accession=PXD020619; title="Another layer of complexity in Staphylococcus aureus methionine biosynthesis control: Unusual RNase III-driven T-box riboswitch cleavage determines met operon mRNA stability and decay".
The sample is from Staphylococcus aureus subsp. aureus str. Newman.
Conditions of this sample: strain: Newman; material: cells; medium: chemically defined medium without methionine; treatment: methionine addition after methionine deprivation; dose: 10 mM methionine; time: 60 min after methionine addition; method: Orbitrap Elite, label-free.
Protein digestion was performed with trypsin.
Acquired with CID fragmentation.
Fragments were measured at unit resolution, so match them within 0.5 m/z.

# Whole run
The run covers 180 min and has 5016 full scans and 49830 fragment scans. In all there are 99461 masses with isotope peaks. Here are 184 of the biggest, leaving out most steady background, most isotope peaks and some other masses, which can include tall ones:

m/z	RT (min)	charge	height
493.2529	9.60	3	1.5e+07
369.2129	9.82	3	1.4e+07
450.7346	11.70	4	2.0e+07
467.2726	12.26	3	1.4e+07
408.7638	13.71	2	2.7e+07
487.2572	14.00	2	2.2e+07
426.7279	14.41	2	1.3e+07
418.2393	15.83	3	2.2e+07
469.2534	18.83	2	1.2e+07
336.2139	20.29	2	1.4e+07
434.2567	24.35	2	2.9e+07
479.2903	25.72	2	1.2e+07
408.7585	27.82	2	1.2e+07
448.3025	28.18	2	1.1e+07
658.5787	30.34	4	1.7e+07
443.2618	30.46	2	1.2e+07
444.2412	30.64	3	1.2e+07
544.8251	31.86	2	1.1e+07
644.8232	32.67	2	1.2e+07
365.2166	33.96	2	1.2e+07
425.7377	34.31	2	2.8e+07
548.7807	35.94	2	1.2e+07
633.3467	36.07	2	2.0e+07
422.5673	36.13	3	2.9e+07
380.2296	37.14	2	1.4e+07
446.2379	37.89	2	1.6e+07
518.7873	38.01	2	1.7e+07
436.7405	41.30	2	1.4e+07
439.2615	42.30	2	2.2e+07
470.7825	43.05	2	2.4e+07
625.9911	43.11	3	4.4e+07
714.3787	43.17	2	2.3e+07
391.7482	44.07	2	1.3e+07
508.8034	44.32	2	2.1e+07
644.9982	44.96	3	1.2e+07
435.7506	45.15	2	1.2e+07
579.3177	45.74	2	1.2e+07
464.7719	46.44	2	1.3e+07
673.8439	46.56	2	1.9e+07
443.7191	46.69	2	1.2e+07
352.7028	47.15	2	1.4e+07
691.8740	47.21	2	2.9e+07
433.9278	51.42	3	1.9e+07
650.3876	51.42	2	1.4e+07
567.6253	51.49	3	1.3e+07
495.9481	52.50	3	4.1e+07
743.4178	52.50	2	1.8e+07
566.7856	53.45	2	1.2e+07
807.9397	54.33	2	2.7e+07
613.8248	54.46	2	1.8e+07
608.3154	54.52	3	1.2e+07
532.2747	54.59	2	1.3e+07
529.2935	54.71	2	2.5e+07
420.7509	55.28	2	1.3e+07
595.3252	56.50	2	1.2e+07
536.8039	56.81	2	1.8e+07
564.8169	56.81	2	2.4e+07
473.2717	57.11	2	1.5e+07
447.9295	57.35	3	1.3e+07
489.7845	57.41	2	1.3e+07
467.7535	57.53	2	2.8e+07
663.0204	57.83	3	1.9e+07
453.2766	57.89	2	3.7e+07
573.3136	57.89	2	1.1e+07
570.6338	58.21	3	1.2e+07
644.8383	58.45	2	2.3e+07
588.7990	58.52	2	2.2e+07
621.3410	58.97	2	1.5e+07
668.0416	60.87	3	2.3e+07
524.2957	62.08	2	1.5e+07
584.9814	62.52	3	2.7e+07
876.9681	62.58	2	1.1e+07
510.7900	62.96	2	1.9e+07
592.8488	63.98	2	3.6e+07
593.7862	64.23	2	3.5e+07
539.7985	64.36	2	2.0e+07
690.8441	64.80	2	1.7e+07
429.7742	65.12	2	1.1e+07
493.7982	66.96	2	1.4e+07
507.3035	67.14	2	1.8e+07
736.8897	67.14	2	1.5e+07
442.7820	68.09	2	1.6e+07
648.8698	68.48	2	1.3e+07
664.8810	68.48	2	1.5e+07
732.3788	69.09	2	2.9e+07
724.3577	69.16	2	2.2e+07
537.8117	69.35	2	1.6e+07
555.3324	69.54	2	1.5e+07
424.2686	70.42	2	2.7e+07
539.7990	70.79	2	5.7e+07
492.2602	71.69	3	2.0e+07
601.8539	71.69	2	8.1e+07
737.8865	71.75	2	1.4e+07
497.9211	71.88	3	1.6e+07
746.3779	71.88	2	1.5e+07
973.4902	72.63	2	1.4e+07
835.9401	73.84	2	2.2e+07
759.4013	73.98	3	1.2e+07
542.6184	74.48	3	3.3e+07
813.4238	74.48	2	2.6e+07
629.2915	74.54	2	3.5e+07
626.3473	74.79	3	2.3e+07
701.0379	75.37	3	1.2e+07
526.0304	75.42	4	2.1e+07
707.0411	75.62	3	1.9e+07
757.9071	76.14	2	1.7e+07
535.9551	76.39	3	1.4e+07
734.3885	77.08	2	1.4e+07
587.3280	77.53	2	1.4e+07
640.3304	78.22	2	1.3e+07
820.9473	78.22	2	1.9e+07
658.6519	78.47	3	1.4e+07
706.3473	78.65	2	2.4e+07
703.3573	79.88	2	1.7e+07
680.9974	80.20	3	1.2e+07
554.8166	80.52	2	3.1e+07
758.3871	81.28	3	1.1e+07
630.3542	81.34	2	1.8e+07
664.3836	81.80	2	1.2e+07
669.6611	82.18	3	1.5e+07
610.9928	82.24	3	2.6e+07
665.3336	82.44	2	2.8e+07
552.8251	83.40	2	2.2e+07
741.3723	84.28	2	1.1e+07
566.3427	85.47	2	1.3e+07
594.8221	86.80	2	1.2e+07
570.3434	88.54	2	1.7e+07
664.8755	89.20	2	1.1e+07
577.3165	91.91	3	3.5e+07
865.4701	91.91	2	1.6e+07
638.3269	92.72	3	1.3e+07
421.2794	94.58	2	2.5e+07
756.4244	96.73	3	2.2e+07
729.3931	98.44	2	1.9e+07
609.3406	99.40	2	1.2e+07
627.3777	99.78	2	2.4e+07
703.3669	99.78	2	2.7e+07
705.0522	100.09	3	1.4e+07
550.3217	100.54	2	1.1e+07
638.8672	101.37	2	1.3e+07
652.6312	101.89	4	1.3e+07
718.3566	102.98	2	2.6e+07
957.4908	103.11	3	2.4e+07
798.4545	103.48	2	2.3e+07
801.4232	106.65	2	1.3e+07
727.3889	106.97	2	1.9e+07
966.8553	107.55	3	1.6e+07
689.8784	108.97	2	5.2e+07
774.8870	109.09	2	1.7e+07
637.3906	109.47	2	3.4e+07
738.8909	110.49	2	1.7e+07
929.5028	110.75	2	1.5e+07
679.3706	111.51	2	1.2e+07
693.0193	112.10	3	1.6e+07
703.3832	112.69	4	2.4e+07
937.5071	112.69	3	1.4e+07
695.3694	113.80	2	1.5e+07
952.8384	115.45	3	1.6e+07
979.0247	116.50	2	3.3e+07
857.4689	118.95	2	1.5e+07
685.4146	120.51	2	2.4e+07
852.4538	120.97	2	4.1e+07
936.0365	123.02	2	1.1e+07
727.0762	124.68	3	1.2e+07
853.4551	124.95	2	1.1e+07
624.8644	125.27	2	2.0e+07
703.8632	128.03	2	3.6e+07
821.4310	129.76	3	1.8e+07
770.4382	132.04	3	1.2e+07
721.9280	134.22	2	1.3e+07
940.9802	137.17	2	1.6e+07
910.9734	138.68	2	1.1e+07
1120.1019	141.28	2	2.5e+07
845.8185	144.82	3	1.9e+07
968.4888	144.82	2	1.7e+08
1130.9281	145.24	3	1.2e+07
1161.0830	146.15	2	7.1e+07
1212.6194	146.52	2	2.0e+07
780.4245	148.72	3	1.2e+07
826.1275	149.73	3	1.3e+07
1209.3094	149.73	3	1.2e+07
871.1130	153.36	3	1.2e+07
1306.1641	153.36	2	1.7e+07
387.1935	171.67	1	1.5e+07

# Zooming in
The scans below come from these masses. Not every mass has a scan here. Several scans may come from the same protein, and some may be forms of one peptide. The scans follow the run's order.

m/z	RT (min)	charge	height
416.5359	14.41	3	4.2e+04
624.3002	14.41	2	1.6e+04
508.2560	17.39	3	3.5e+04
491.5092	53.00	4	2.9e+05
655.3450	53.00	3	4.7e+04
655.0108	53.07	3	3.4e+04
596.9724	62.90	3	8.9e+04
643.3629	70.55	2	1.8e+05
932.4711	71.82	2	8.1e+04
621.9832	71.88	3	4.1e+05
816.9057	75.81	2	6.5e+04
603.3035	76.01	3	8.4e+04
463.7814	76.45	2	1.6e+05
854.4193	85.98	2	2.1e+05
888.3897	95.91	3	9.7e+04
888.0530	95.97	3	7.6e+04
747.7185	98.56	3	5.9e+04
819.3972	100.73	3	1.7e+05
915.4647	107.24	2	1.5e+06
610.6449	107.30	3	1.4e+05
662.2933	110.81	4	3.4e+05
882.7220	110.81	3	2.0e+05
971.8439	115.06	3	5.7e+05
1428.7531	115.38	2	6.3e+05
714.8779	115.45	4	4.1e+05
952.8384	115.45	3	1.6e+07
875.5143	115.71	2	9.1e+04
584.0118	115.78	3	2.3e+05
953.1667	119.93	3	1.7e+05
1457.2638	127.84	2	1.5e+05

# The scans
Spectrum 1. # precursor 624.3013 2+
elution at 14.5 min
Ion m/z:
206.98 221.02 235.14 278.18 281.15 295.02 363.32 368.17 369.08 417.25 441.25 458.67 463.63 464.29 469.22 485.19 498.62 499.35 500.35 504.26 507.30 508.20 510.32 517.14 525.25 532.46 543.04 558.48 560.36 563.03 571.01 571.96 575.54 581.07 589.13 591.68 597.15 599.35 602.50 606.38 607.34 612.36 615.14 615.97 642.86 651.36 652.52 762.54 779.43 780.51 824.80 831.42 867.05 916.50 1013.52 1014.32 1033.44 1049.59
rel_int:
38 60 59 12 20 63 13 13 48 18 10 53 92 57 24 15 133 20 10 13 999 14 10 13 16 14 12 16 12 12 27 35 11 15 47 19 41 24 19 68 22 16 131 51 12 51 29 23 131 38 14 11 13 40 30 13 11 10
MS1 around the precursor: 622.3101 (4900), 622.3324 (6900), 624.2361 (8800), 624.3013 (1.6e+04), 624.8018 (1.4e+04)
Fragment annotation:
mz,ion
651.36,y6
779.43,y7
916.50,y8
458.67,y8++
1013.52,y9
507.30,y9++
235.14,b2
469.22,b4
615.14,prec-H2O++
780.51,y7 isotope
Likeliest peptide: AYPHQFSGGQR - 0.99

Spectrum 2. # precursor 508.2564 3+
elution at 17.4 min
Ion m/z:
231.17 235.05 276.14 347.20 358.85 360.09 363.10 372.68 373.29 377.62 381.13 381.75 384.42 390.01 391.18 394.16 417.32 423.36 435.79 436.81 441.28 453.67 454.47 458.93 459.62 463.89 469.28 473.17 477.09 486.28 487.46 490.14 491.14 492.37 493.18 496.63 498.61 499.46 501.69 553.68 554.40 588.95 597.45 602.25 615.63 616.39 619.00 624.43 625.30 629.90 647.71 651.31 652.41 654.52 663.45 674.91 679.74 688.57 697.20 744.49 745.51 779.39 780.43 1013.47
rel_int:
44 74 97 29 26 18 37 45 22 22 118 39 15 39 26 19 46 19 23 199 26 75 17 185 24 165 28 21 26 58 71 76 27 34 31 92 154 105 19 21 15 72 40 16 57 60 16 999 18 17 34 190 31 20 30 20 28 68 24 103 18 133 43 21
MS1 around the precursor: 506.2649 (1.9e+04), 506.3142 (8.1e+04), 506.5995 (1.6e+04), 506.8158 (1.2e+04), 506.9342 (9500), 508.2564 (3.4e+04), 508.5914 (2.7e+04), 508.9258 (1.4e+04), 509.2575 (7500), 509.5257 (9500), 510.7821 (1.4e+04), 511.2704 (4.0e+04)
Against scan 1, this peptide measures about 275.16 Da heavier. Recurring here: scan 1's y6, y7, y8++ and y9. Shifted by that mass: that scan's b4 to 744.49 (b6 here).
Fragment annotation:
mz,ion
417.32,y4
651.31,y6
779.39,y7
458.93,y8++
1013.47,y9
588.95,y10++
624.43,y11++
688.57,y12++
276.14,b2
347.20,b3
744.49,b6
372.68,b6++
436.81,b7++
674.91,b12++
486.28,y5-H2O
381.13,y7-H2O++
492.37,b4-H2O
652.41,y6 isotope
745.51,b6 isotope
780.43,y7 isotope
Likeliest peptide: FKAYPHQFSGGQR - 0.99

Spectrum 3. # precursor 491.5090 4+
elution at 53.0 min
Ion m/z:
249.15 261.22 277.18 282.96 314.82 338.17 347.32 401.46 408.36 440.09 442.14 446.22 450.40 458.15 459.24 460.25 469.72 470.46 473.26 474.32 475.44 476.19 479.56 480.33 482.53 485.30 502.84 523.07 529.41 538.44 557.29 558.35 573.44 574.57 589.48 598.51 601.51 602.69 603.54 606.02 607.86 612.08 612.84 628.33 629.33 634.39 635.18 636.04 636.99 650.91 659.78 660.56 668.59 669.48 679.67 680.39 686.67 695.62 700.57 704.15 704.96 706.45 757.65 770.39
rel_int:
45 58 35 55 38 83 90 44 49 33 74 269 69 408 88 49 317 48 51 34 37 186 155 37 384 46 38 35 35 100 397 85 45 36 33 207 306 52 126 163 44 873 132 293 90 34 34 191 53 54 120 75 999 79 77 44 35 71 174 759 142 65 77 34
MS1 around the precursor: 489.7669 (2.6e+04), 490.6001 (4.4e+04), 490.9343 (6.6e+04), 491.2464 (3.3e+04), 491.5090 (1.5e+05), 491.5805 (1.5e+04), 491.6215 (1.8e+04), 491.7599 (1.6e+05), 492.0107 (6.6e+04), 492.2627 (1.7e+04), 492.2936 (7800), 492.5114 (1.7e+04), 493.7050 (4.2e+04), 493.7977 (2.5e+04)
Fragment annotation:
mz,ion
450.40,y3
347.32,y5++
538.44,y8++
612.08,y9++
668.59,y10++
446.22,y10+++
704.15,y11++
469.72,y11+++
458.15,b4
557.29,b5
628.33,b6
636.04,b11++
700.57,b12++
459.24,b4 isotope
558.35,b5 isotope
629.33,b6 isotope
Likeliest peptide: RDGEVALFRPEENFKR - 0.99

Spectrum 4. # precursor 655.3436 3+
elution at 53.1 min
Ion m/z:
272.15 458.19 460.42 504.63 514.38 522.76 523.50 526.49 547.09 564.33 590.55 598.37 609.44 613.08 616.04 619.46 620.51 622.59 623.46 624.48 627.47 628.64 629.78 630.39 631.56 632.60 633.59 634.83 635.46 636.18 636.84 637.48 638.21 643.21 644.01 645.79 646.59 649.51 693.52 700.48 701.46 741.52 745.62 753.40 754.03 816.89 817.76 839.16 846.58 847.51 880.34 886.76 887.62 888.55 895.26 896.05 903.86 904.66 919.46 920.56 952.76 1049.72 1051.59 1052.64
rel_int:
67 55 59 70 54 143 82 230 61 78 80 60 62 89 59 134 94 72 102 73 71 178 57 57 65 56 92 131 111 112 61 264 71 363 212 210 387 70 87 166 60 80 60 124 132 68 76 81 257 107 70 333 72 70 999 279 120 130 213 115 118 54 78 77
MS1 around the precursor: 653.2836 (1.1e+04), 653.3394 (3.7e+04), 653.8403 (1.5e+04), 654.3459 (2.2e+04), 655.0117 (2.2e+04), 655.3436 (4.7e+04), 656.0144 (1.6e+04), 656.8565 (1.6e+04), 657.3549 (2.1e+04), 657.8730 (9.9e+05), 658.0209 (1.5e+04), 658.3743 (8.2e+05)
Fragment annotation:
mz,ion
564.33,y4
693.52,y5
919.46,y7
460.42,y7++
753.40,y12++
846.58,y14++
903.86,y15++
272.15,b2
458.19,b4
741.52,b7
522.76,b9++
636.18,b11++
700.48,b12++
895.26,b15++
920.56,y7 isotope
Likeliest peptide: RDGEVALFRPEENFKR picked at isotope +1 - 0.99

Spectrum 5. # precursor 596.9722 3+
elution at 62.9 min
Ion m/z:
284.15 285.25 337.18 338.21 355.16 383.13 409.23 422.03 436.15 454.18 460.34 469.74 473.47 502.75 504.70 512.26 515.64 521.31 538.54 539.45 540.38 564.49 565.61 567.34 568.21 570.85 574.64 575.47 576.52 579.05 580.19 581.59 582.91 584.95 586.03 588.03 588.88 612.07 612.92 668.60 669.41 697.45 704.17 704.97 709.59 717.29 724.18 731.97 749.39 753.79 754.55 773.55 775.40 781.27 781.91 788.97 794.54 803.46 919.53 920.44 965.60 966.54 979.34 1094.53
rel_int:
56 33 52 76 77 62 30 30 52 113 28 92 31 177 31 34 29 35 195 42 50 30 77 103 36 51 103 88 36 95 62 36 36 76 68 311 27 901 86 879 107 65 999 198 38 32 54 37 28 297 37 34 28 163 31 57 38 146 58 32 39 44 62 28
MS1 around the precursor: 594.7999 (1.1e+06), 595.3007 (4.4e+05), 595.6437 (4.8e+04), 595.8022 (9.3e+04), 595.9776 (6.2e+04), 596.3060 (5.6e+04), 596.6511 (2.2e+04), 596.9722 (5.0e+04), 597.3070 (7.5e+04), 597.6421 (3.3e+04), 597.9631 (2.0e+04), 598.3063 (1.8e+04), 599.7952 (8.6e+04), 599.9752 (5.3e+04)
Fragment annotation:
mz,ion
919.53,y7
460.34,y7++
538.54,y8++
612.07,y9++
668.60,y10++
704.17,y11++
469.74,y11+++
753.79,y12++
502.75,y12+++
284.15,b3
383.13,b4
454.18,b5
567.34,b6
568.21,b6 isotope
920.44,y7 isotope
Likeliest peptide: D[Dehydrated]GEVALFRPEENFKR - 0.45; alternatively DGE[Dehydrated]VALFRPEENFKR - 0.40
Localization is not certain.

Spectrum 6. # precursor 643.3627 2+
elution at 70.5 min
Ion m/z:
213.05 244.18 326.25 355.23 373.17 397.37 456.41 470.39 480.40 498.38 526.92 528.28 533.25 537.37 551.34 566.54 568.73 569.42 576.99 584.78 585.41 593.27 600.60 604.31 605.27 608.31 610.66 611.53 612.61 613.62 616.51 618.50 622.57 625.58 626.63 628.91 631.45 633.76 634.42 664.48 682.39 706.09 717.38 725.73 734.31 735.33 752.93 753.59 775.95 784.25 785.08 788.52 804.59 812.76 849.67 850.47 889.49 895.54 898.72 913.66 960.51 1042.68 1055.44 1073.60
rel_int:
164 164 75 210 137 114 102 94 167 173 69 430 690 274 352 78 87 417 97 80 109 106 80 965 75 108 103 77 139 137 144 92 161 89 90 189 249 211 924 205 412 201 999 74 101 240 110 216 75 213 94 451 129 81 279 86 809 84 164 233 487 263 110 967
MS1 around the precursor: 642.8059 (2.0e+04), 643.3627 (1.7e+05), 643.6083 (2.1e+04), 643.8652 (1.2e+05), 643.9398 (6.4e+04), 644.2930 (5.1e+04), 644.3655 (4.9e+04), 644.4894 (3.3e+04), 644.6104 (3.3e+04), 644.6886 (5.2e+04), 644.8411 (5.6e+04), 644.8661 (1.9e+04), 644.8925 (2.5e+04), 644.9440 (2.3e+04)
Fragment annotation:
mz,ion
244.18,y2
373.17,y3
533.25,y4
604.31,y5
717.38,y6
788.52,y7
889.49,y8
960.51,y9
1073.60,y10
537.37,y10++
213.05,b2
326.25,b3
397.37,b4
498.38,b5
569.42,b6
682.39,b7
753.59,b8
913.66,b9
1042.68,b10
355.23,y3-H2O
480.40,b5-H2O
551.34,b6-H2O
664.48,b7-H2O
895.54,b9-H2O
470.39,a5
634.42,prec-H2O++
605.27,y5 isotope
Likeliest peptide: IVIATALAC[Carbamidomethyl]EPK - 0.99

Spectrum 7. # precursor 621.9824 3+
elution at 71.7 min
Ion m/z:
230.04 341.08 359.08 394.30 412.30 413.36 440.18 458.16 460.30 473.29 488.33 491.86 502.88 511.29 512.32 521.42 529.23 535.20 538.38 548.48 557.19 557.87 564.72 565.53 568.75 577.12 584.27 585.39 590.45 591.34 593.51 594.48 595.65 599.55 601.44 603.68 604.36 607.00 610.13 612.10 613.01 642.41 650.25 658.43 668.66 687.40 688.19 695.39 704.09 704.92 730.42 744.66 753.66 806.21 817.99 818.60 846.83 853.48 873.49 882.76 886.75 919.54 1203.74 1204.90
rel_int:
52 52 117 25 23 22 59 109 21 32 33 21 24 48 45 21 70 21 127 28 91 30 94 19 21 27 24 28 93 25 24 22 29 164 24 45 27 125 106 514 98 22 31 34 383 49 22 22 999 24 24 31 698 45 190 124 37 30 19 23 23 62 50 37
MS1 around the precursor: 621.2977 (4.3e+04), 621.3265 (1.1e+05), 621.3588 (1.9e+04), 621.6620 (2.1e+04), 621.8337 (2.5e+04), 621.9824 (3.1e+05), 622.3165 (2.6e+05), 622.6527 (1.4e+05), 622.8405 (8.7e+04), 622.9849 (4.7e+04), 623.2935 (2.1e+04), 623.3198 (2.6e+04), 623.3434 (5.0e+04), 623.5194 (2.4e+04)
Against scan 3, this peptide measures about 99.08 Da lighter. The peaks in common include that scan's y8++, y9++, y10++ and y11++. Moved by the same mass: that scan's b4 to 359.08 (b3 here), b5 to 458.16 (b4 here), b6 to 529.23 (b5 here).
Fragment annotation:
mz,ion
919.54,y7
460.30,y7++
538.38,y8++
612.10,y9++
668.66,y10++
704.09,y11++
753.66,y12++
817.99,y13++
564.72,y14+++
230.04,b2
359.08,b3
458.16,b4
529.23,b5
473.29,b8++
341.08,b3-H2O
440.18,b4-H2O
511.29,b5-H2O
Likeliest peptide: [Carbamidomethyl]-DGEVALFRPEENFKR - 0.60; alternatively D[Carbamidomethyl]GEVALFRPEENFKR - 0.25
Localization is not certain.

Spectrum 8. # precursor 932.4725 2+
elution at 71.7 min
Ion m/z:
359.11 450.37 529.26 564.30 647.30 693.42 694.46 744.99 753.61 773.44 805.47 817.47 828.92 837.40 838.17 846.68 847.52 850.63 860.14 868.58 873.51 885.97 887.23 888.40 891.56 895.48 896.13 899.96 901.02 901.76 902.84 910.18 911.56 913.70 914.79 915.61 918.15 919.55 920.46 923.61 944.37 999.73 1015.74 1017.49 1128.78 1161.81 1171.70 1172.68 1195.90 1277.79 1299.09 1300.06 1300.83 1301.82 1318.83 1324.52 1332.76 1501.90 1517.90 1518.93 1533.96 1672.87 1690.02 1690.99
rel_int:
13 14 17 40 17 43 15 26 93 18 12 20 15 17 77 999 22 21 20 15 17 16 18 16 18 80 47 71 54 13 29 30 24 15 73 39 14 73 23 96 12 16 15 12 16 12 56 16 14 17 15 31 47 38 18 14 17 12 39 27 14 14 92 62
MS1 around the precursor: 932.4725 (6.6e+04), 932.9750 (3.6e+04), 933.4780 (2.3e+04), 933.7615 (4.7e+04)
Fragment annotation:
mz,ion
564.30,y4
693.42,y5
919.55,y7
753.61,y12++
846.68,y14++
1171.70,b10
1300.83,b11
1690.02,b14
923.61,prec-H2O++
694.46,y5 isotope
920.46,y7 isotope
1172.68,b10 isotope
1301.82,b11 isotope
1690.99,b14 isotope
Likeliest peptide: [Carbamidomethyl]-DGEVALFRPEENFKR - 0.85

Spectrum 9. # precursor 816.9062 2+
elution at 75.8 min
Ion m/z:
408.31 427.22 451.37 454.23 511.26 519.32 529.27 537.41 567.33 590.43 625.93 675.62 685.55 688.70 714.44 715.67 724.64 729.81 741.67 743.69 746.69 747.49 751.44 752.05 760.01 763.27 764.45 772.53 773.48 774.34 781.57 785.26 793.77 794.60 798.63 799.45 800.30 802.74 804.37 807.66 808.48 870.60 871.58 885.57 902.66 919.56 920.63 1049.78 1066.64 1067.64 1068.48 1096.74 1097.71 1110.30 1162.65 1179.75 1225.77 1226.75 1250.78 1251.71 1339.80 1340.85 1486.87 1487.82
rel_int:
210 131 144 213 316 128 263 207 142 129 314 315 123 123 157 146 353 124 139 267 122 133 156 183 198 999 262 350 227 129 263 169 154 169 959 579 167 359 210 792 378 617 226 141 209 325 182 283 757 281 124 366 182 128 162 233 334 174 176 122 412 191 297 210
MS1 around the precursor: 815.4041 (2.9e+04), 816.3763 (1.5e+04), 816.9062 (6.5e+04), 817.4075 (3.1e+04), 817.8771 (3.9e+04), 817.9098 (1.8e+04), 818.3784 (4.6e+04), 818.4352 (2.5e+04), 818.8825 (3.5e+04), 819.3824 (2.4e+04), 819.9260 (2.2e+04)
Fragment annotation:
mz,ion
408.31,y3
537.41,y4
919.56,y7
1066.64,y8
1179.75,y9
590.43,y9++
1250.78,y10
625.93,y10++
675.62,y11++
454.23,b5
567.33,b6
714.44,b7
870.60,b8
1096.74,b10
1225.77,b11
1339.80,b12
1486.87,b13
807.66,prec-H2O++
871.58,b8 isotope
920.63,y7 isotope
1067.64,y8 isotope
1097.71,b10 isotope
1226.75,b11 isotope
1251.71,y10 isotope
1340.85,b12 isotope
1487.82,b13 isotope
Likeliest peptide: D[Dehydrated]GEVALFRPEENFK - 0.45; alternatively DGE[Dehydrated]VALFRPEENFK - 0.40
Localization is not certain.

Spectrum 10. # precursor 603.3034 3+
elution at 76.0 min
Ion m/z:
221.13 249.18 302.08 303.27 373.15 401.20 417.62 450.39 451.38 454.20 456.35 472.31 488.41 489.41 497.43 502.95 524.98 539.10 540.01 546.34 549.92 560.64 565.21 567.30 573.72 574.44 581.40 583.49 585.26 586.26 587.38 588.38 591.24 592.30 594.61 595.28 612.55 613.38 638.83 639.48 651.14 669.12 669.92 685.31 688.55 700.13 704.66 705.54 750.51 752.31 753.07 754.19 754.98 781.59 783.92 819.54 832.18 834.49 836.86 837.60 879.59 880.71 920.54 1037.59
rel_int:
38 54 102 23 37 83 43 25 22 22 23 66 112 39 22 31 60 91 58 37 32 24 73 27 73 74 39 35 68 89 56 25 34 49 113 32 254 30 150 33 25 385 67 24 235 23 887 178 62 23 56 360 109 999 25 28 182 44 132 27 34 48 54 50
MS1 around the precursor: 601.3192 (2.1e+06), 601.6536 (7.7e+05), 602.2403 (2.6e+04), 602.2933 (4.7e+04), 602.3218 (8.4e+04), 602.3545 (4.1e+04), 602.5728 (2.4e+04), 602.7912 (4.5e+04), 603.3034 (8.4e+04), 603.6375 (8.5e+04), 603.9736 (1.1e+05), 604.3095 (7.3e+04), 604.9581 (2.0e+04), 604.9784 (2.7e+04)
Fragment annotation:
mz,ion
450.39,y3
920.54,y7
539.10,y8++
612.55,y9++
669.12,y10++
704.66,y11++
754.19,y12++
302.08,b3
401.20,b4
472.31,b5
585.26,b6
454.20,b5-H2O
567.30,b6-H2O
Likeliest peptide: DGEVALFRPEEN[Deamidated]FKR - 0.95

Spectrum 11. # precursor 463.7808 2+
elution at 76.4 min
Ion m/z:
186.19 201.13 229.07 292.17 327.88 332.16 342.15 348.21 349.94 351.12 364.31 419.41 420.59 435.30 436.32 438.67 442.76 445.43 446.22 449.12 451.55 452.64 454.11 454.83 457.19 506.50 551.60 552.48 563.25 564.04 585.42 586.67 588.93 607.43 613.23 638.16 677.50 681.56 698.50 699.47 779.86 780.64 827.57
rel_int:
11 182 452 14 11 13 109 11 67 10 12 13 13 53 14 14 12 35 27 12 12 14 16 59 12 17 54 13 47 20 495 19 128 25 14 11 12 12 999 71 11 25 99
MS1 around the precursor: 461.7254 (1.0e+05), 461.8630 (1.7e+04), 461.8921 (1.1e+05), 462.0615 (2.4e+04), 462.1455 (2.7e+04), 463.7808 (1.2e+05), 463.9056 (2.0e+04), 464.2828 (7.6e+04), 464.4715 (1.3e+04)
Fragment annotation:
mz,ion
585.42,y5
698.50,y6
349.94,y6++
827.57,y7
229.07,b2
342.15,b3
780.64,b7
201.13,a2
454.83,prec-H2O++
699.47,y6 isotope
Likeliest peptide: VELPELVK - 0.98

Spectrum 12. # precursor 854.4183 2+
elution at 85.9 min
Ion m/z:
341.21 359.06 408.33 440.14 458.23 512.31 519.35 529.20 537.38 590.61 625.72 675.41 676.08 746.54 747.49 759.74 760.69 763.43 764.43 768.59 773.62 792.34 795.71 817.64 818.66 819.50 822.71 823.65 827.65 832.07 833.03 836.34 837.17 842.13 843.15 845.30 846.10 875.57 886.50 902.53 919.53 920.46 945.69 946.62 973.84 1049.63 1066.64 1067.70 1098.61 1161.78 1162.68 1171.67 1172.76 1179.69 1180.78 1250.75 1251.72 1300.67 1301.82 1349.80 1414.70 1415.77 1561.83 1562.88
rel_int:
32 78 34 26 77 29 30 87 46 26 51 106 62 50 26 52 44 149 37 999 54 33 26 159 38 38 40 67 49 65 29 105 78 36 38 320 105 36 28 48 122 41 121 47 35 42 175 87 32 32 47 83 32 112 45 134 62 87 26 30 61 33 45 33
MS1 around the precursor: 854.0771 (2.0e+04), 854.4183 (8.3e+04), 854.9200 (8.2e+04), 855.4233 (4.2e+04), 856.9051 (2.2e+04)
Compared with scan 8, this peptide measures about 156.11 Da lighter. Shared peaks include that scan's b10 and b11. Moved by the same mass, divided by the ion's charge: that scan's y4 to 408.33 (y3 here), y5 to 537.38 (y4 here), y7 to 763.43 (y6 here), y12++ to 675.41 (y11++ here), y14++ to 768.59 (y13++ here).
Fragment annotation:
mz,ion
408.33,y3
537.38,y4
763.43,y6
919.53,y7
1066.64,y8
1179.69,y9
1250.75,y10
1349.80,y11
675.41,y11++
768.59,y13++
359.06,b3
458.23,b4
529.20,b5
945.69,b8
1171.67,b10
1300.67,b11
1414.70,b12
1561.83,b13
519.35,y4-H2O
902.53,y7-NH3
1049.63,y8-NH3
1162.68,y9-NH3
341.21,b3-H2O
845.30,prec-H2O++
764.43,y6 isotope
920.46,y7 isotope
946.62,b8 isotope
1067.70,y8 isotope
1172.76,b10 isotope
1180.78,y9 isotope
1251.72,y10 isotope
1301.82,b11 isotope
1415.77,b12 isotope
1562.88,b13 isotope
Likeliest peptide: [Carbamidomethyl]-DGEVALFRPEENFK - 0.65; alternatively D[Carbamidomethyl]GEVALFRPEENFK - 0.10
Localization is not certain.

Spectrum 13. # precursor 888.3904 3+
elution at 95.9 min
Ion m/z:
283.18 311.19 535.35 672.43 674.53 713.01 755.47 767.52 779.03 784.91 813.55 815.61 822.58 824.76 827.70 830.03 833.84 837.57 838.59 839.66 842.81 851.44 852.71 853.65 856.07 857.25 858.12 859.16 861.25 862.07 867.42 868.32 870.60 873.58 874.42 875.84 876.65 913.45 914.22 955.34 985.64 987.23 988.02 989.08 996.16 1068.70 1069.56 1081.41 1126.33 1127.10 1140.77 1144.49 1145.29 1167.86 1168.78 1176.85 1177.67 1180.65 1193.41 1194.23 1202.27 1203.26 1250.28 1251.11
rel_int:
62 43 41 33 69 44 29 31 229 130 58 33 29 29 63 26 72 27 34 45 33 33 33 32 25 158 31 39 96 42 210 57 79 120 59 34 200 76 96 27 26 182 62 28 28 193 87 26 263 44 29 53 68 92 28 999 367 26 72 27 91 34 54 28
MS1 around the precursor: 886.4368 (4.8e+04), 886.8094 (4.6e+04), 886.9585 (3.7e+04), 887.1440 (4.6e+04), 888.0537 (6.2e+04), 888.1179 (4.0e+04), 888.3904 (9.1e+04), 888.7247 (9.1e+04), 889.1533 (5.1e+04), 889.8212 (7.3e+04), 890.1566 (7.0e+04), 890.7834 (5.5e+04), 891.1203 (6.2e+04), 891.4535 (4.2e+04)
Fragment annotation:
mz,ion
755.47,y6
674.53,y11++
813.55,y13++
857.25,y14++
913.45,y15++
987.23,y16++
1068.70,y17++
1126.33,y18++
1176.85,y19++
784.91,y19+++
311.19,b2
1144.49,b18++
1202.27,b19++
283.18,a2
779.03,y19-H2O+++ or y19-NH3+++
1167.86,y19-H2O++ or y19-NH3++
Likeliest peptide: YFTDYM[Oxidation]LSYDYDADKGWHDLK picked at isotope +1 - 0.99

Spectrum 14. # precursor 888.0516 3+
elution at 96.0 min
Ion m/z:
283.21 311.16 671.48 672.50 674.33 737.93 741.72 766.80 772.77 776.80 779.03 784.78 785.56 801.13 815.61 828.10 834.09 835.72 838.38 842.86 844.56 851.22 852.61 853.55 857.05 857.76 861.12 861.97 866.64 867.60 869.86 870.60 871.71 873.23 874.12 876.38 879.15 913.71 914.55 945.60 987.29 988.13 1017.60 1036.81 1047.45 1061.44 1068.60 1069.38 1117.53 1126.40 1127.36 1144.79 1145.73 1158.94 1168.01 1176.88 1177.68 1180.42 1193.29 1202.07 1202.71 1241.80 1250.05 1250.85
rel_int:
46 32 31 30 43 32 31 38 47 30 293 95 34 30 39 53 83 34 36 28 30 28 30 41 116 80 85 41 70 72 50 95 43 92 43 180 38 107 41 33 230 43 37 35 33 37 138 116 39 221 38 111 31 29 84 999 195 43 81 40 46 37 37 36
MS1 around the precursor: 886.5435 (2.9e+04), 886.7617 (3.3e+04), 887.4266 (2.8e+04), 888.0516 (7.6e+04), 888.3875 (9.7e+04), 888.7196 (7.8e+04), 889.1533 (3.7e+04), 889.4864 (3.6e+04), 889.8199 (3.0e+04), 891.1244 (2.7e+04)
Fragment annotation:
mz,ion
674.33,y11++
857.05,y14++
913.71,y15++
987.29,y16++
1068.60,y17++
1126.40,y18++
1176.88,y19++
784.78,y19+++
834.09,y20+++
311.16,b2
1144.79,b18++
1202.07,b19++
283.21,a2
Likeliest peptide: YFTDYM[Oxidation]LSYDYDADKGWHDLK - 0.99

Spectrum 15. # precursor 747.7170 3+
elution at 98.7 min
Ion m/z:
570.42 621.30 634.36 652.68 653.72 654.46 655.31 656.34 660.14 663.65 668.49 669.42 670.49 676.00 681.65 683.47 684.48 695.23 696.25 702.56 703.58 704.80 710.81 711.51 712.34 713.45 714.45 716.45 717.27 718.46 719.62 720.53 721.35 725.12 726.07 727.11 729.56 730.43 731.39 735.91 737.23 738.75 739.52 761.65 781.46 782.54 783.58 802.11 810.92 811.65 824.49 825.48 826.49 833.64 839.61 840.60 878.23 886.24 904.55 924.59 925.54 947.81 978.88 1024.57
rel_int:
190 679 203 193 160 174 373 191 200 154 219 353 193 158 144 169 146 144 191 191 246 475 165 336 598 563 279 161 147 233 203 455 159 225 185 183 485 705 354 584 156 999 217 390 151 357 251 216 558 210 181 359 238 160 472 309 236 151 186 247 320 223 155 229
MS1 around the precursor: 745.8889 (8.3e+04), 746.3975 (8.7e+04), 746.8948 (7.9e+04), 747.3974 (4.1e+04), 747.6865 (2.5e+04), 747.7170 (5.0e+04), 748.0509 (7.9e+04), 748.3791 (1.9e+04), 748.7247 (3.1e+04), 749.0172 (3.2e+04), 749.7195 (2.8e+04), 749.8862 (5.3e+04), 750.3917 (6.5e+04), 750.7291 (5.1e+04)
Fragment annotation:
mz,ion
621.30,y7
720.53,y8
833.64,y9
904.55,y10
695.23,b6
669.42,b12++
704.80,b13++
761.65,b14++
810.92,b15++
839.61,b16++
947.81,b18++
721.35,y8 isotope
Likeliest peptide: GVDFYLNKGETLAIVGESGSGK - 0.90

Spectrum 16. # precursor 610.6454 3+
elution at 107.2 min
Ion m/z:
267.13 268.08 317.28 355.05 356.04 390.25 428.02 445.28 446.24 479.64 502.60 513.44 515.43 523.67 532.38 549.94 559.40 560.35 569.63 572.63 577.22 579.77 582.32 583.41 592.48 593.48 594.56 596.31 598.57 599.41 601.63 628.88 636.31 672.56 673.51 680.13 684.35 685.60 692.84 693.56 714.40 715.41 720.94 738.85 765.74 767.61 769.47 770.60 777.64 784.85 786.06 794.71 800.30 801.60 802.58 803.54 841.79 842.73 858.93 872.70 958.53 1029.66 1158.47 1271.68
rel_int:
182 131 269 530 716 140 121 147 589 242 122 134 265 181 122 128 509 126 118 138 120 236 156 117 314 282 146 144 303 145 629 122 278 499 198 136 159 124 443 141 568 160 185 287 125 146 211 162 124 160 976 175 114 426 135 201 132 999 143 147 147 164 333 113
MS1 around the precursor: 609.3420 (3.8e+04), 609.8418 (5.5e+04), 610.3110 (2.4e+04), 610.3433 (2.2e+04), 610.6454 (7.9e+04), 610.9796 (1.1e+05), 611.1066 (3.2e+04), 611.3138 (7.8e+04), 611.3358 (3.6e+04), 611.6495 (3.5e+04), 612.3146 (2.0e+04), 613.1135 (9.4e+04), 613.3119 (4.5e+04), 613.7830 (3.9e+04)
Fragment annotation:
mz,ion
317.28,y3
446.24,y4
559.40,y5
801.60,y7
872.70,y8
720.94,y13++
794.71,y14++
858.93,y15++
390.25,b3
714.40,b6
958.53,b8
479.64,b8++
1029.66,b9
515.43,b9++
1158.47,b10
579.77,b10++
1271.68,b11
636.31,b11++
692.84,b12++
786.06,b14++
842.73,b15++
672.56,y6 or y12++
560.35,y5 isotope
715.41,b6 isotope
802.58,y7 isotope
Likeliest peptide: LEM[Oxidation]PQVDEAELLEGLK - 0.99

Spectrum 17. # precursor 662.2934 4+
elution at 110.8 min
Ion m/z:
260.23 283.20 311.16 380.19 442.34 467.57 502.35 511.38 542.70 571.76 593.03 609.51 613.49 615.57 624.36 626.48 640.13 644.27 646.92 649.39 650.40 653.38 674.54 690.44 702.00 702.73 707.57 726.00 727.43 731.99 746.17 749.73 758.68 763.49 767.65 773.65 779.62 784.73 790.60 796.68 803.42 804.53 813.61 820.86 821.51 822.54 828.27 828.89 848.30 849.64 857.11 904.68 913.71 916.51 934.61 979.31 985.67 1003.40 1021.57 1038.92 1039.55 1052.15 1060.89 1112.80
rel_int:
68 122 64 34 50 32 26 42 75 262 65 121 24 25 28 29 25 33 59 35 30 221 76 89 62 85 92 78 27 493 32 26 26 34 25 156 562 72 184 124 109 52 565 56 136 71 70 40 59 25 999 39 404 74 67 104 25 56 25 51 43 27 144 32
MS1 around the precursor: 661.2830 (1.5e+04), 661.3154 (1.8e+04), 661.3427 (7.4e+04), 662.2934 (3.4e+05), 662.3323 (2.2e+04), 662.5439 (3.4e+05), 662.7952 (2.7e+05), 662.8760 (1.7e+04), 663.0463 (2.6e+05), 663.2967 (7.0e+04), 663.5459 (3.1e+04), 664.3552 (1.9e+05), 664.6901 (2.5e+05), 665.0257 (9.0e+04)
Relative to scan 14, the neutral mass is about 15.99 Da lighter. Recurring here: that scan's b2, y11++, y14++ and y15++. Shifted by that mass, divided by the ion's charge: scan 14's y16++ to 979.31, y17++ to 1060.89, y19+++ to 779.62.
Fragment annotation:
mz,ion
260.23,y2
674.54,y11++
813.61,y13++
857.11,y14++
571.76,y14+++
913.71,y15++
609.51,y15+++
979.31,y16++
653.38,y16+++
1060.89,y17++
707.57,y17+++
779.62,y19+++
311.16,b2
690.44,b5
821.51,b6
1021.57,b8
796.68,b19+++
803.42,b6-H2O
1003.40,b8-H2O
283.20,a2
731.99,y12++ or b11++
804.53,b6-H2O isotope
822.54,b6 isotope
Likeliest peptide: YFTDYMLSYDYDADKGWHDLK - 0.99

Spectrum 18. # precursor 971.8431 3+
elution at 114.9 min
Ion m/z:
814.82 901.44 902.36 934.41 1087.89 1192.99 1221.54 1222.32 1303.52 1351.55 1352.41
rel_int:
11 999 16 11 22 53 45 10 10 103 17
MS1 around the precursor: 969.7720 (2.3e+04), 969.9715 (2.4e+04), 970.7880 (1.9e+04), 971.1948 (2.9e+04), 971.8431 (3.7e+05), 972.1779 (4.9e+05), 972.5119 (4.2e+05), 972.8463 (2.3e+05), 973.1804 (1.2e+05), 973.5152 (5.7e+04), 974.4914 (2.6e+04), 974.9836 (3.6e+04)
Fragment annotation:
mz,ion
1087.89,y20++
1192.99,y22++
1221.54,y23++
1351.55,y25++
901.44,y25+++
Likeliest peptide: IVPYGPIEISPAAQGVH[Carbamidomethyl]YGQSVFEGLK - 0.20; alternatively [Carbamidomethyl]-IVPYGPIEISPAAQGVHYGQSVFEGLK - 0.10
Localization is not certain.

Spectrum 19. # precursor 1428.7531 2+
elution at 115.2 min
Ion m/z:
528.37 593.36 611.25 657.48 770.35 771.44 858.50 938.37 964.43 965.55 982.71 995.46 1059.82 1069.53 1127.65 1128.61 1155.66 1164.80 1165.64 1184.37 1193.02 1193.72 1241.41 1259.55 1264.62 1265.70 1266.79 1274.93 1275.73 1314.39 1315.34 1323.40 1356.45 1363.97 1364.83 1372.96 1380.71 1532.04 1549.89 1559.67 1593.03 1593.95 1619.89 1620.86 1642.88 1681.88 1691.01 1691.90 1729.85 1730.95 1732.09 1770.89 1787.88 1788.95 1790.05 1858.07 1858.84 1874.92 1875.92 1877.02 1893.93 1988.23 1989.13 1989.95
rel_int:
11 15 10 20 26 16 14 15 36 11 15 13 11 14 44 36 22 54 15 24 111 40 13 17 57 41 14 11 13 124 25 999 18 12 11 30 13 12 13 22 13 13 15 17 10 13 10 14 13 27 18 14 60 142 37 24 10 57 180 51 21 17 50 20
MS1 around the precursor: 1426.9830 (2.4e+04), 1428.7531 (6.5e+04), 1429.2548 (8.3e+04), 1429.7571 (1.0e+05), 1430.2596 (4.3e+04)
Fragment annotation:
mz,ion
593.36,y5
1127.65,y10
1264.62,y11
1787.88,y17
1193.02,y23++
1875.92,b18-NH3
1128.61,y10 isotope
1265.70,y11 isotope
1877.02,b18-NH3 isotope
Likeliest peptide: IVPYGPIEISPAAQGVHYGQSVFEGLK - 0.90

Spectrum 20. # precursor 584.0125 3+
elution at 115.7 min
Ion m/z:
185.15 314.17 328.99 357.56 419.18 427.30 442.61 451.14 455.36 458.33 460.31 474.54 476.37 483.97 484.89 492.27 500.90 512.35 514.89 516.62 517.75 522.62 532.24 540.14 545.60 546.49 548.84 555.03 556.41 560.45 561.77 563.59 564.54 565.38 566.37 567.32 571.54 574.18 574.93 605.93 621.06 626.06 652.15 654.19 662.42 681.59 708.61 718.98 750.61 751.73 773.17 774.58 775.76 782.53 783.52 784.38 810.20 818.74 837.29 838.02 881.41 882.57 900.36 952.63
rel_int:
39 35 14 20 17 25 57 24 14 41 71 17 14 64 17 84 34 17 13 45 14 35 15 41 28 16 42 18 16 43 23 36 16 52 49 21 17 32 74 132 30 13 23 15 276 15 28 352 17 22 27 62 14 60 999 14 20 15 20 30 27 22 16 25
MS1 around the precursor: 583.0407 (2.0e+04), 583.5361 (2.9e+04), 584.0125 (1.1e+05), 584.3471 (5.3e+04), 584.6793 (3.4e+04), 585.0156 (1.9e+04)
Fragment annotation:
mz,ion
492.27,y9++
548.84,y10++
605.93,y11++
662.42,y12++
718.98,y13++
783.52,y14++
185.15,b2
314.17,b3
427.30,b4
Likeliest peptide: ALEILNLVGLPNAEKR - 0.99

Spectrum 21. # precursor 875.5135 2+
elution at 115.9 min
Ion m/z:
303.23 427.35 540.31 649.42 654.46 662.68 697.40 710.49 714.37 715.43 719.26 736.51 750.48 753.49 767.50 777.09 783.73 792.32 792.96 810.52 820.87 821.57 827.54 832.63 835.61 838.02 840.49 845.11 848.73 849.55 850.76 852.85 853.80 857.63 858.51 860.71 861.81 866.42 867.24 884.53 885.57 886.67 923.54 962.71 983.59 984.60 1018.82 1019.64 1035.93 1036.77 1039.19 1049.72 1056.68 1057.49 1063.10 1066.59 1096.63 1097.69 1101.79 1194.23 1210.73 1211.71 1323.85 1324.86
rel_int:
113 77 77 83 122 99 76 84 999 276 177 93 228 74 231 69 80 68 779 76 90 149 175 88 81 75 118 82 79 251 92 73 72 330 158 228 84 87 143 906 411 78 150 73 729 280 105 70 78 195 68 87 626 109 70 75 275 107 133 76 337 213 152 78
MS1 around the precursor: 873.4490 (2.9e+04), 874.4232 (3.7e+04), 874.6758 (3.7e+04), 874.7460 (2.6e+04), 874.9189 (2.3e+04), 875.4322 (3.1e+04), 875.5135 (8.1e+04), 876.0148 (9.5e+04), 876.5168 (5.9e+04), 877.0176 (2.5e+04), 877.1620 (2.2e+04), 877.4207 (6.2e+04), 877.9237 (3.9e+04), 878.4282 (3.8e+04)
The same neutral mass as scan 20, at another charge and at about the same time. Shared peaks include scan 20's b4, y12++, y13++ and y14++.
Fragment annotation:
mz,ion
303.23,y2
714.37,y6
827.54,y7
884.53,y8
983.59,y9
1096.63,y10
1210.73,y11
1323.85,y12
662.68,y12++
719.26,y13++
783.73,y14++
840.49,y15++
427.35,b4
540.31,b5
654.46,b6
767.50,b7
923.54,b9
1036.77,b10
697.40,y6-NH3
810.52,y7-NH3
750.48,b7-NH3
849.55,b8-NH3
715.43,y6 isotope
885.57,y8 isotope
984.60,y9 isotope
1097.69,y10 isotope
1211.71,y11 isotope
1324.86,y12 isotope
Likeliest peptide: ALEILNLVGLPNAEKR - 0.99

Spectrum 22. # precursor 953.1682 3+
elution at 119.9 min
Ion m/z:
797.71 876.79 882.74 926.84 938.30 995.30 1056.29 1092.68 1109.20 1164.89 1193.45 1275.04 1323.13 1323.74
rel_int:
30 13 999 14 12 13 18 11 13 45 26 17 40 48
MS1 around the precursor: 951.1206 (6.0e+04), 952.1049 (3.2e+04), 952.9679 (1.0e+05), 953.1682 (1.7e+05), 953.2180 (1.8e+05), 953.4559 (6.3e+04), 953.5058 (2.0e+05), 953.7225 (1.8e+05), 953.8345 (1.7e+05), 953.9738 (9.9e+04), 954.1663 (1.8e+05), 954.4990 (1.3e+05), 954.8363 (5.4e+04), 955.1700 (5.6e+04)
Fragment annotation:
mz,ion
1164.89,y22++
1193.45,y23++
1323.13,y25++
882.74,y25+++
797.71,b16++
Likeliest peptide: IVPYGPIEISPAAQ[Deamidated]GVHYGQSVFEGLK - 0.20; alternatively IVPYGPIEISPAAQGVHYGQ[Deamidated]SVFEGLK - 0.20; alternatively IVPYGPIEISPAAQGVHYGQSVFEGLK picked at isotope +1 - 0.10

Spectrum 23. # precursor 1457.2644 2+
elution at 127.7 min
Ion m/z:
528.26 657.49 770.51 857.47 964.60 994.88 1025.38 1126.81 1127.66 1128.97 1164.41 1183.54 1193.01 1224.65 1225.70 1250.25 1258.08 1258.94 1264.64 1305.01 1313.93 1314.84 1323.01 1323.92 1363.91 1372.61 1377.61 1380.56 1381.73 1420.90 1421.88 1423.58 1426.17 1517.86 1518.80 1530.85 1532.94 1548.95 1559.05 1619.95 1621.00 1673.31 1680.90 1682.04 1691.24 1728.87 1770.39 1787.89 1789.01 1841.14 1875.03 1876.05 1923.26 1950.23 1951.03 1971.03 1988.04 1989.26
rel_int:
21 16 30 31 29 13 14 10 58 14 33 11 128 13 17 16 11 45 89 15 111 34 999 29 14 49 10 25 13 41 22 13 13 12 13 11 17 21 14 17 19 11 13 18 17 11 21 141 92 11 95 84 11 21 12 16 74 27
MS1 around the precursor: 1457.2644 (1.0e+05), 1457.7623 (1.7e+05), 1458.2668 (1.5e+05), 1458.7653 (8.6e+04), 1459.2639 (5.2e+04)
Compared with scan 19, this peptide measures about 57.02 Da heavier. Recurring here: scan 19's y10, y11, y17 and y23++.
Fragment annotation:
mz,ion
964.60,y9
1127.66,y10
1264.64,y11
1420.90,y13
1548.95,y14
1787.89,y17
1875.03,y18
1988.04,y19
1164.41,y22++
1193.01,y23++
1323.01,y25++
1372.61,y26++
1950.23,b18
1313.93,y25-H2O++
1421.88,y13 isotope
1789.01,y17 isotope
1876.05,y18 isotope
1951.03,b18 isotope
Likeliest peptide: [Carbamidomethyl]-IVPYGPIEISPAAQGVHYGQSVFEGLK - 0.80

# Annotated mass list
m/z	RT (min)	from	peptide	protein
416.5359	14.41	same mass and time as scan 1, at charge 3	AYPHQFSGGQR	oppD
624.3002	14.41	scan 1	AYPHQFSGGQR	oppD
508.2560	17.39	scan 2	FKAYPHQFSGGQR	oppD
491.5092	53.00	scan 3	RDGEVALFRPEENFKR	ilvE
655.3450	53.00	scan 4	RDGEVALFRPEENFKR picked at isotope +1	ilvE
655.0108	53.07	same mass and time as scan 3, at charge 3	RDGEVALFRPEENFKR	ilvE
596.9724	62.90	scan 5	D[Dehydrated]GEVALFRPEENFKR (site uncertain)	ilvE
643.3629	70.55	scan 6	IVIATALAC[Carbamidomethyl]EPK	oppD
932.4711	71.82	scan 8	[Carbamidomethyl]-DGEVALFRPEENFKR	ilvE
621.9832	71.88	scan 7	[Carbamidomethyl]-DGEVALFRPEENFKR (site uncertain)	ilvE
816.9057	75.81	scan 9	D[Dehydrated]GEVALFRPEENFK (site uncertain)	ilvE
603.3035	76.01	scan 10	DGEVALFRPEEN[Deamidated]FKR	ilvE
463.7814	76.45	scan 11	VELPELVK	oppD
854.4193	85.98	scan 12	[Carbamidomethyl]-DGEVALFRPEENFK (uncertain)	ilvE, if the peptide is right
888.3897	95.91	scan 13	YFTDYM[Oxidation]LSYDYDADKGWHDLK picked at isotope +1	ilvE
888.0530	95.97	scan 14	YFTDYM[Oxidation]LSYDYDADKGWHDLK	ilvE
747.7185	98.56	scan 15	GVDFYLNKGETLAIVGESGSGK	oppD
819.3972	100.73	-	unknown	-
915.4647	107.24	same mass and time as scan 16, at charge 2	LEM[Oxidation]PQVDEAELLEGLK	ilvE
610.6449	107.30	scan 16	LEM[Oxidation]PQVDEAELLEGLK	ilvE
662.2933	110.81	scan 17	YFTDYMLSYDYDADKGWHDLK	ilvE
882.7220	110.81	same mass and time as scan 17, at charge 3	YFTDYMLSYDYDADKGWHDLK	ilvE
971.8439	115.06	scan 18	IVPYGPIEISPAAQGVH[Carbamidomethyl]YGQSVFEGLK (only a guess)	ilvE, if the peptide is right
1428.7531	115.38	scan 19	IVPYGPIEISPAAQGVHYGQSVFEGLK	ilvE
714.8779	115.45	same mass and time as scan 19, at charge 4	IVPYGPIEISPAAQGVHYGQSVFEGLK	ilvE
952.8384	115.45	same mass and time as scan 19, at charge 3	IVPYGPIEISPAAQGVHYGQSVFEGLK	ilvE
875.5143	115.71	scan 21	ALEILNLVGLPNAEKR	oppD
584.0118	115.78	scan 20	ALEILNLVGLPNAEKR	oppD
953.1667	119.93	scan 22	IVPYGPIEISPAAQ[Deamidated]GVHYGQSVFEGLK (only a guess)	ilvE, if the peptide is right
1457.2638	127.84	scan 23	[Carbamidomethyl]-IVPYGPIEISPAAQGVHYGQSVFEGLK (uncertain)	ilvE, if the peptide is right

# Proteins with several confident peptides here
- Scans 1, 2, 6, 11, 15, 20 and 21: 6 peptides of Oligopeptide transport ATP-binding protein (oppD, A0A0H3K7U1). These scans cover residues 27-48, 134-162, 165-176 and 329-336 of its 360 residues.
- Scans 3, 4, 5, 7, 8, 9, 10, 13, 14, 16, 17 and 19: 6 peptides of Probable branched-chain-amino-acid aminotransferase (ilvE, P63512). These scans cover residues 27-74, 78-93 and 101-116 of its 358 residues. Scans 12, 18, 22 and 23 may belong here too.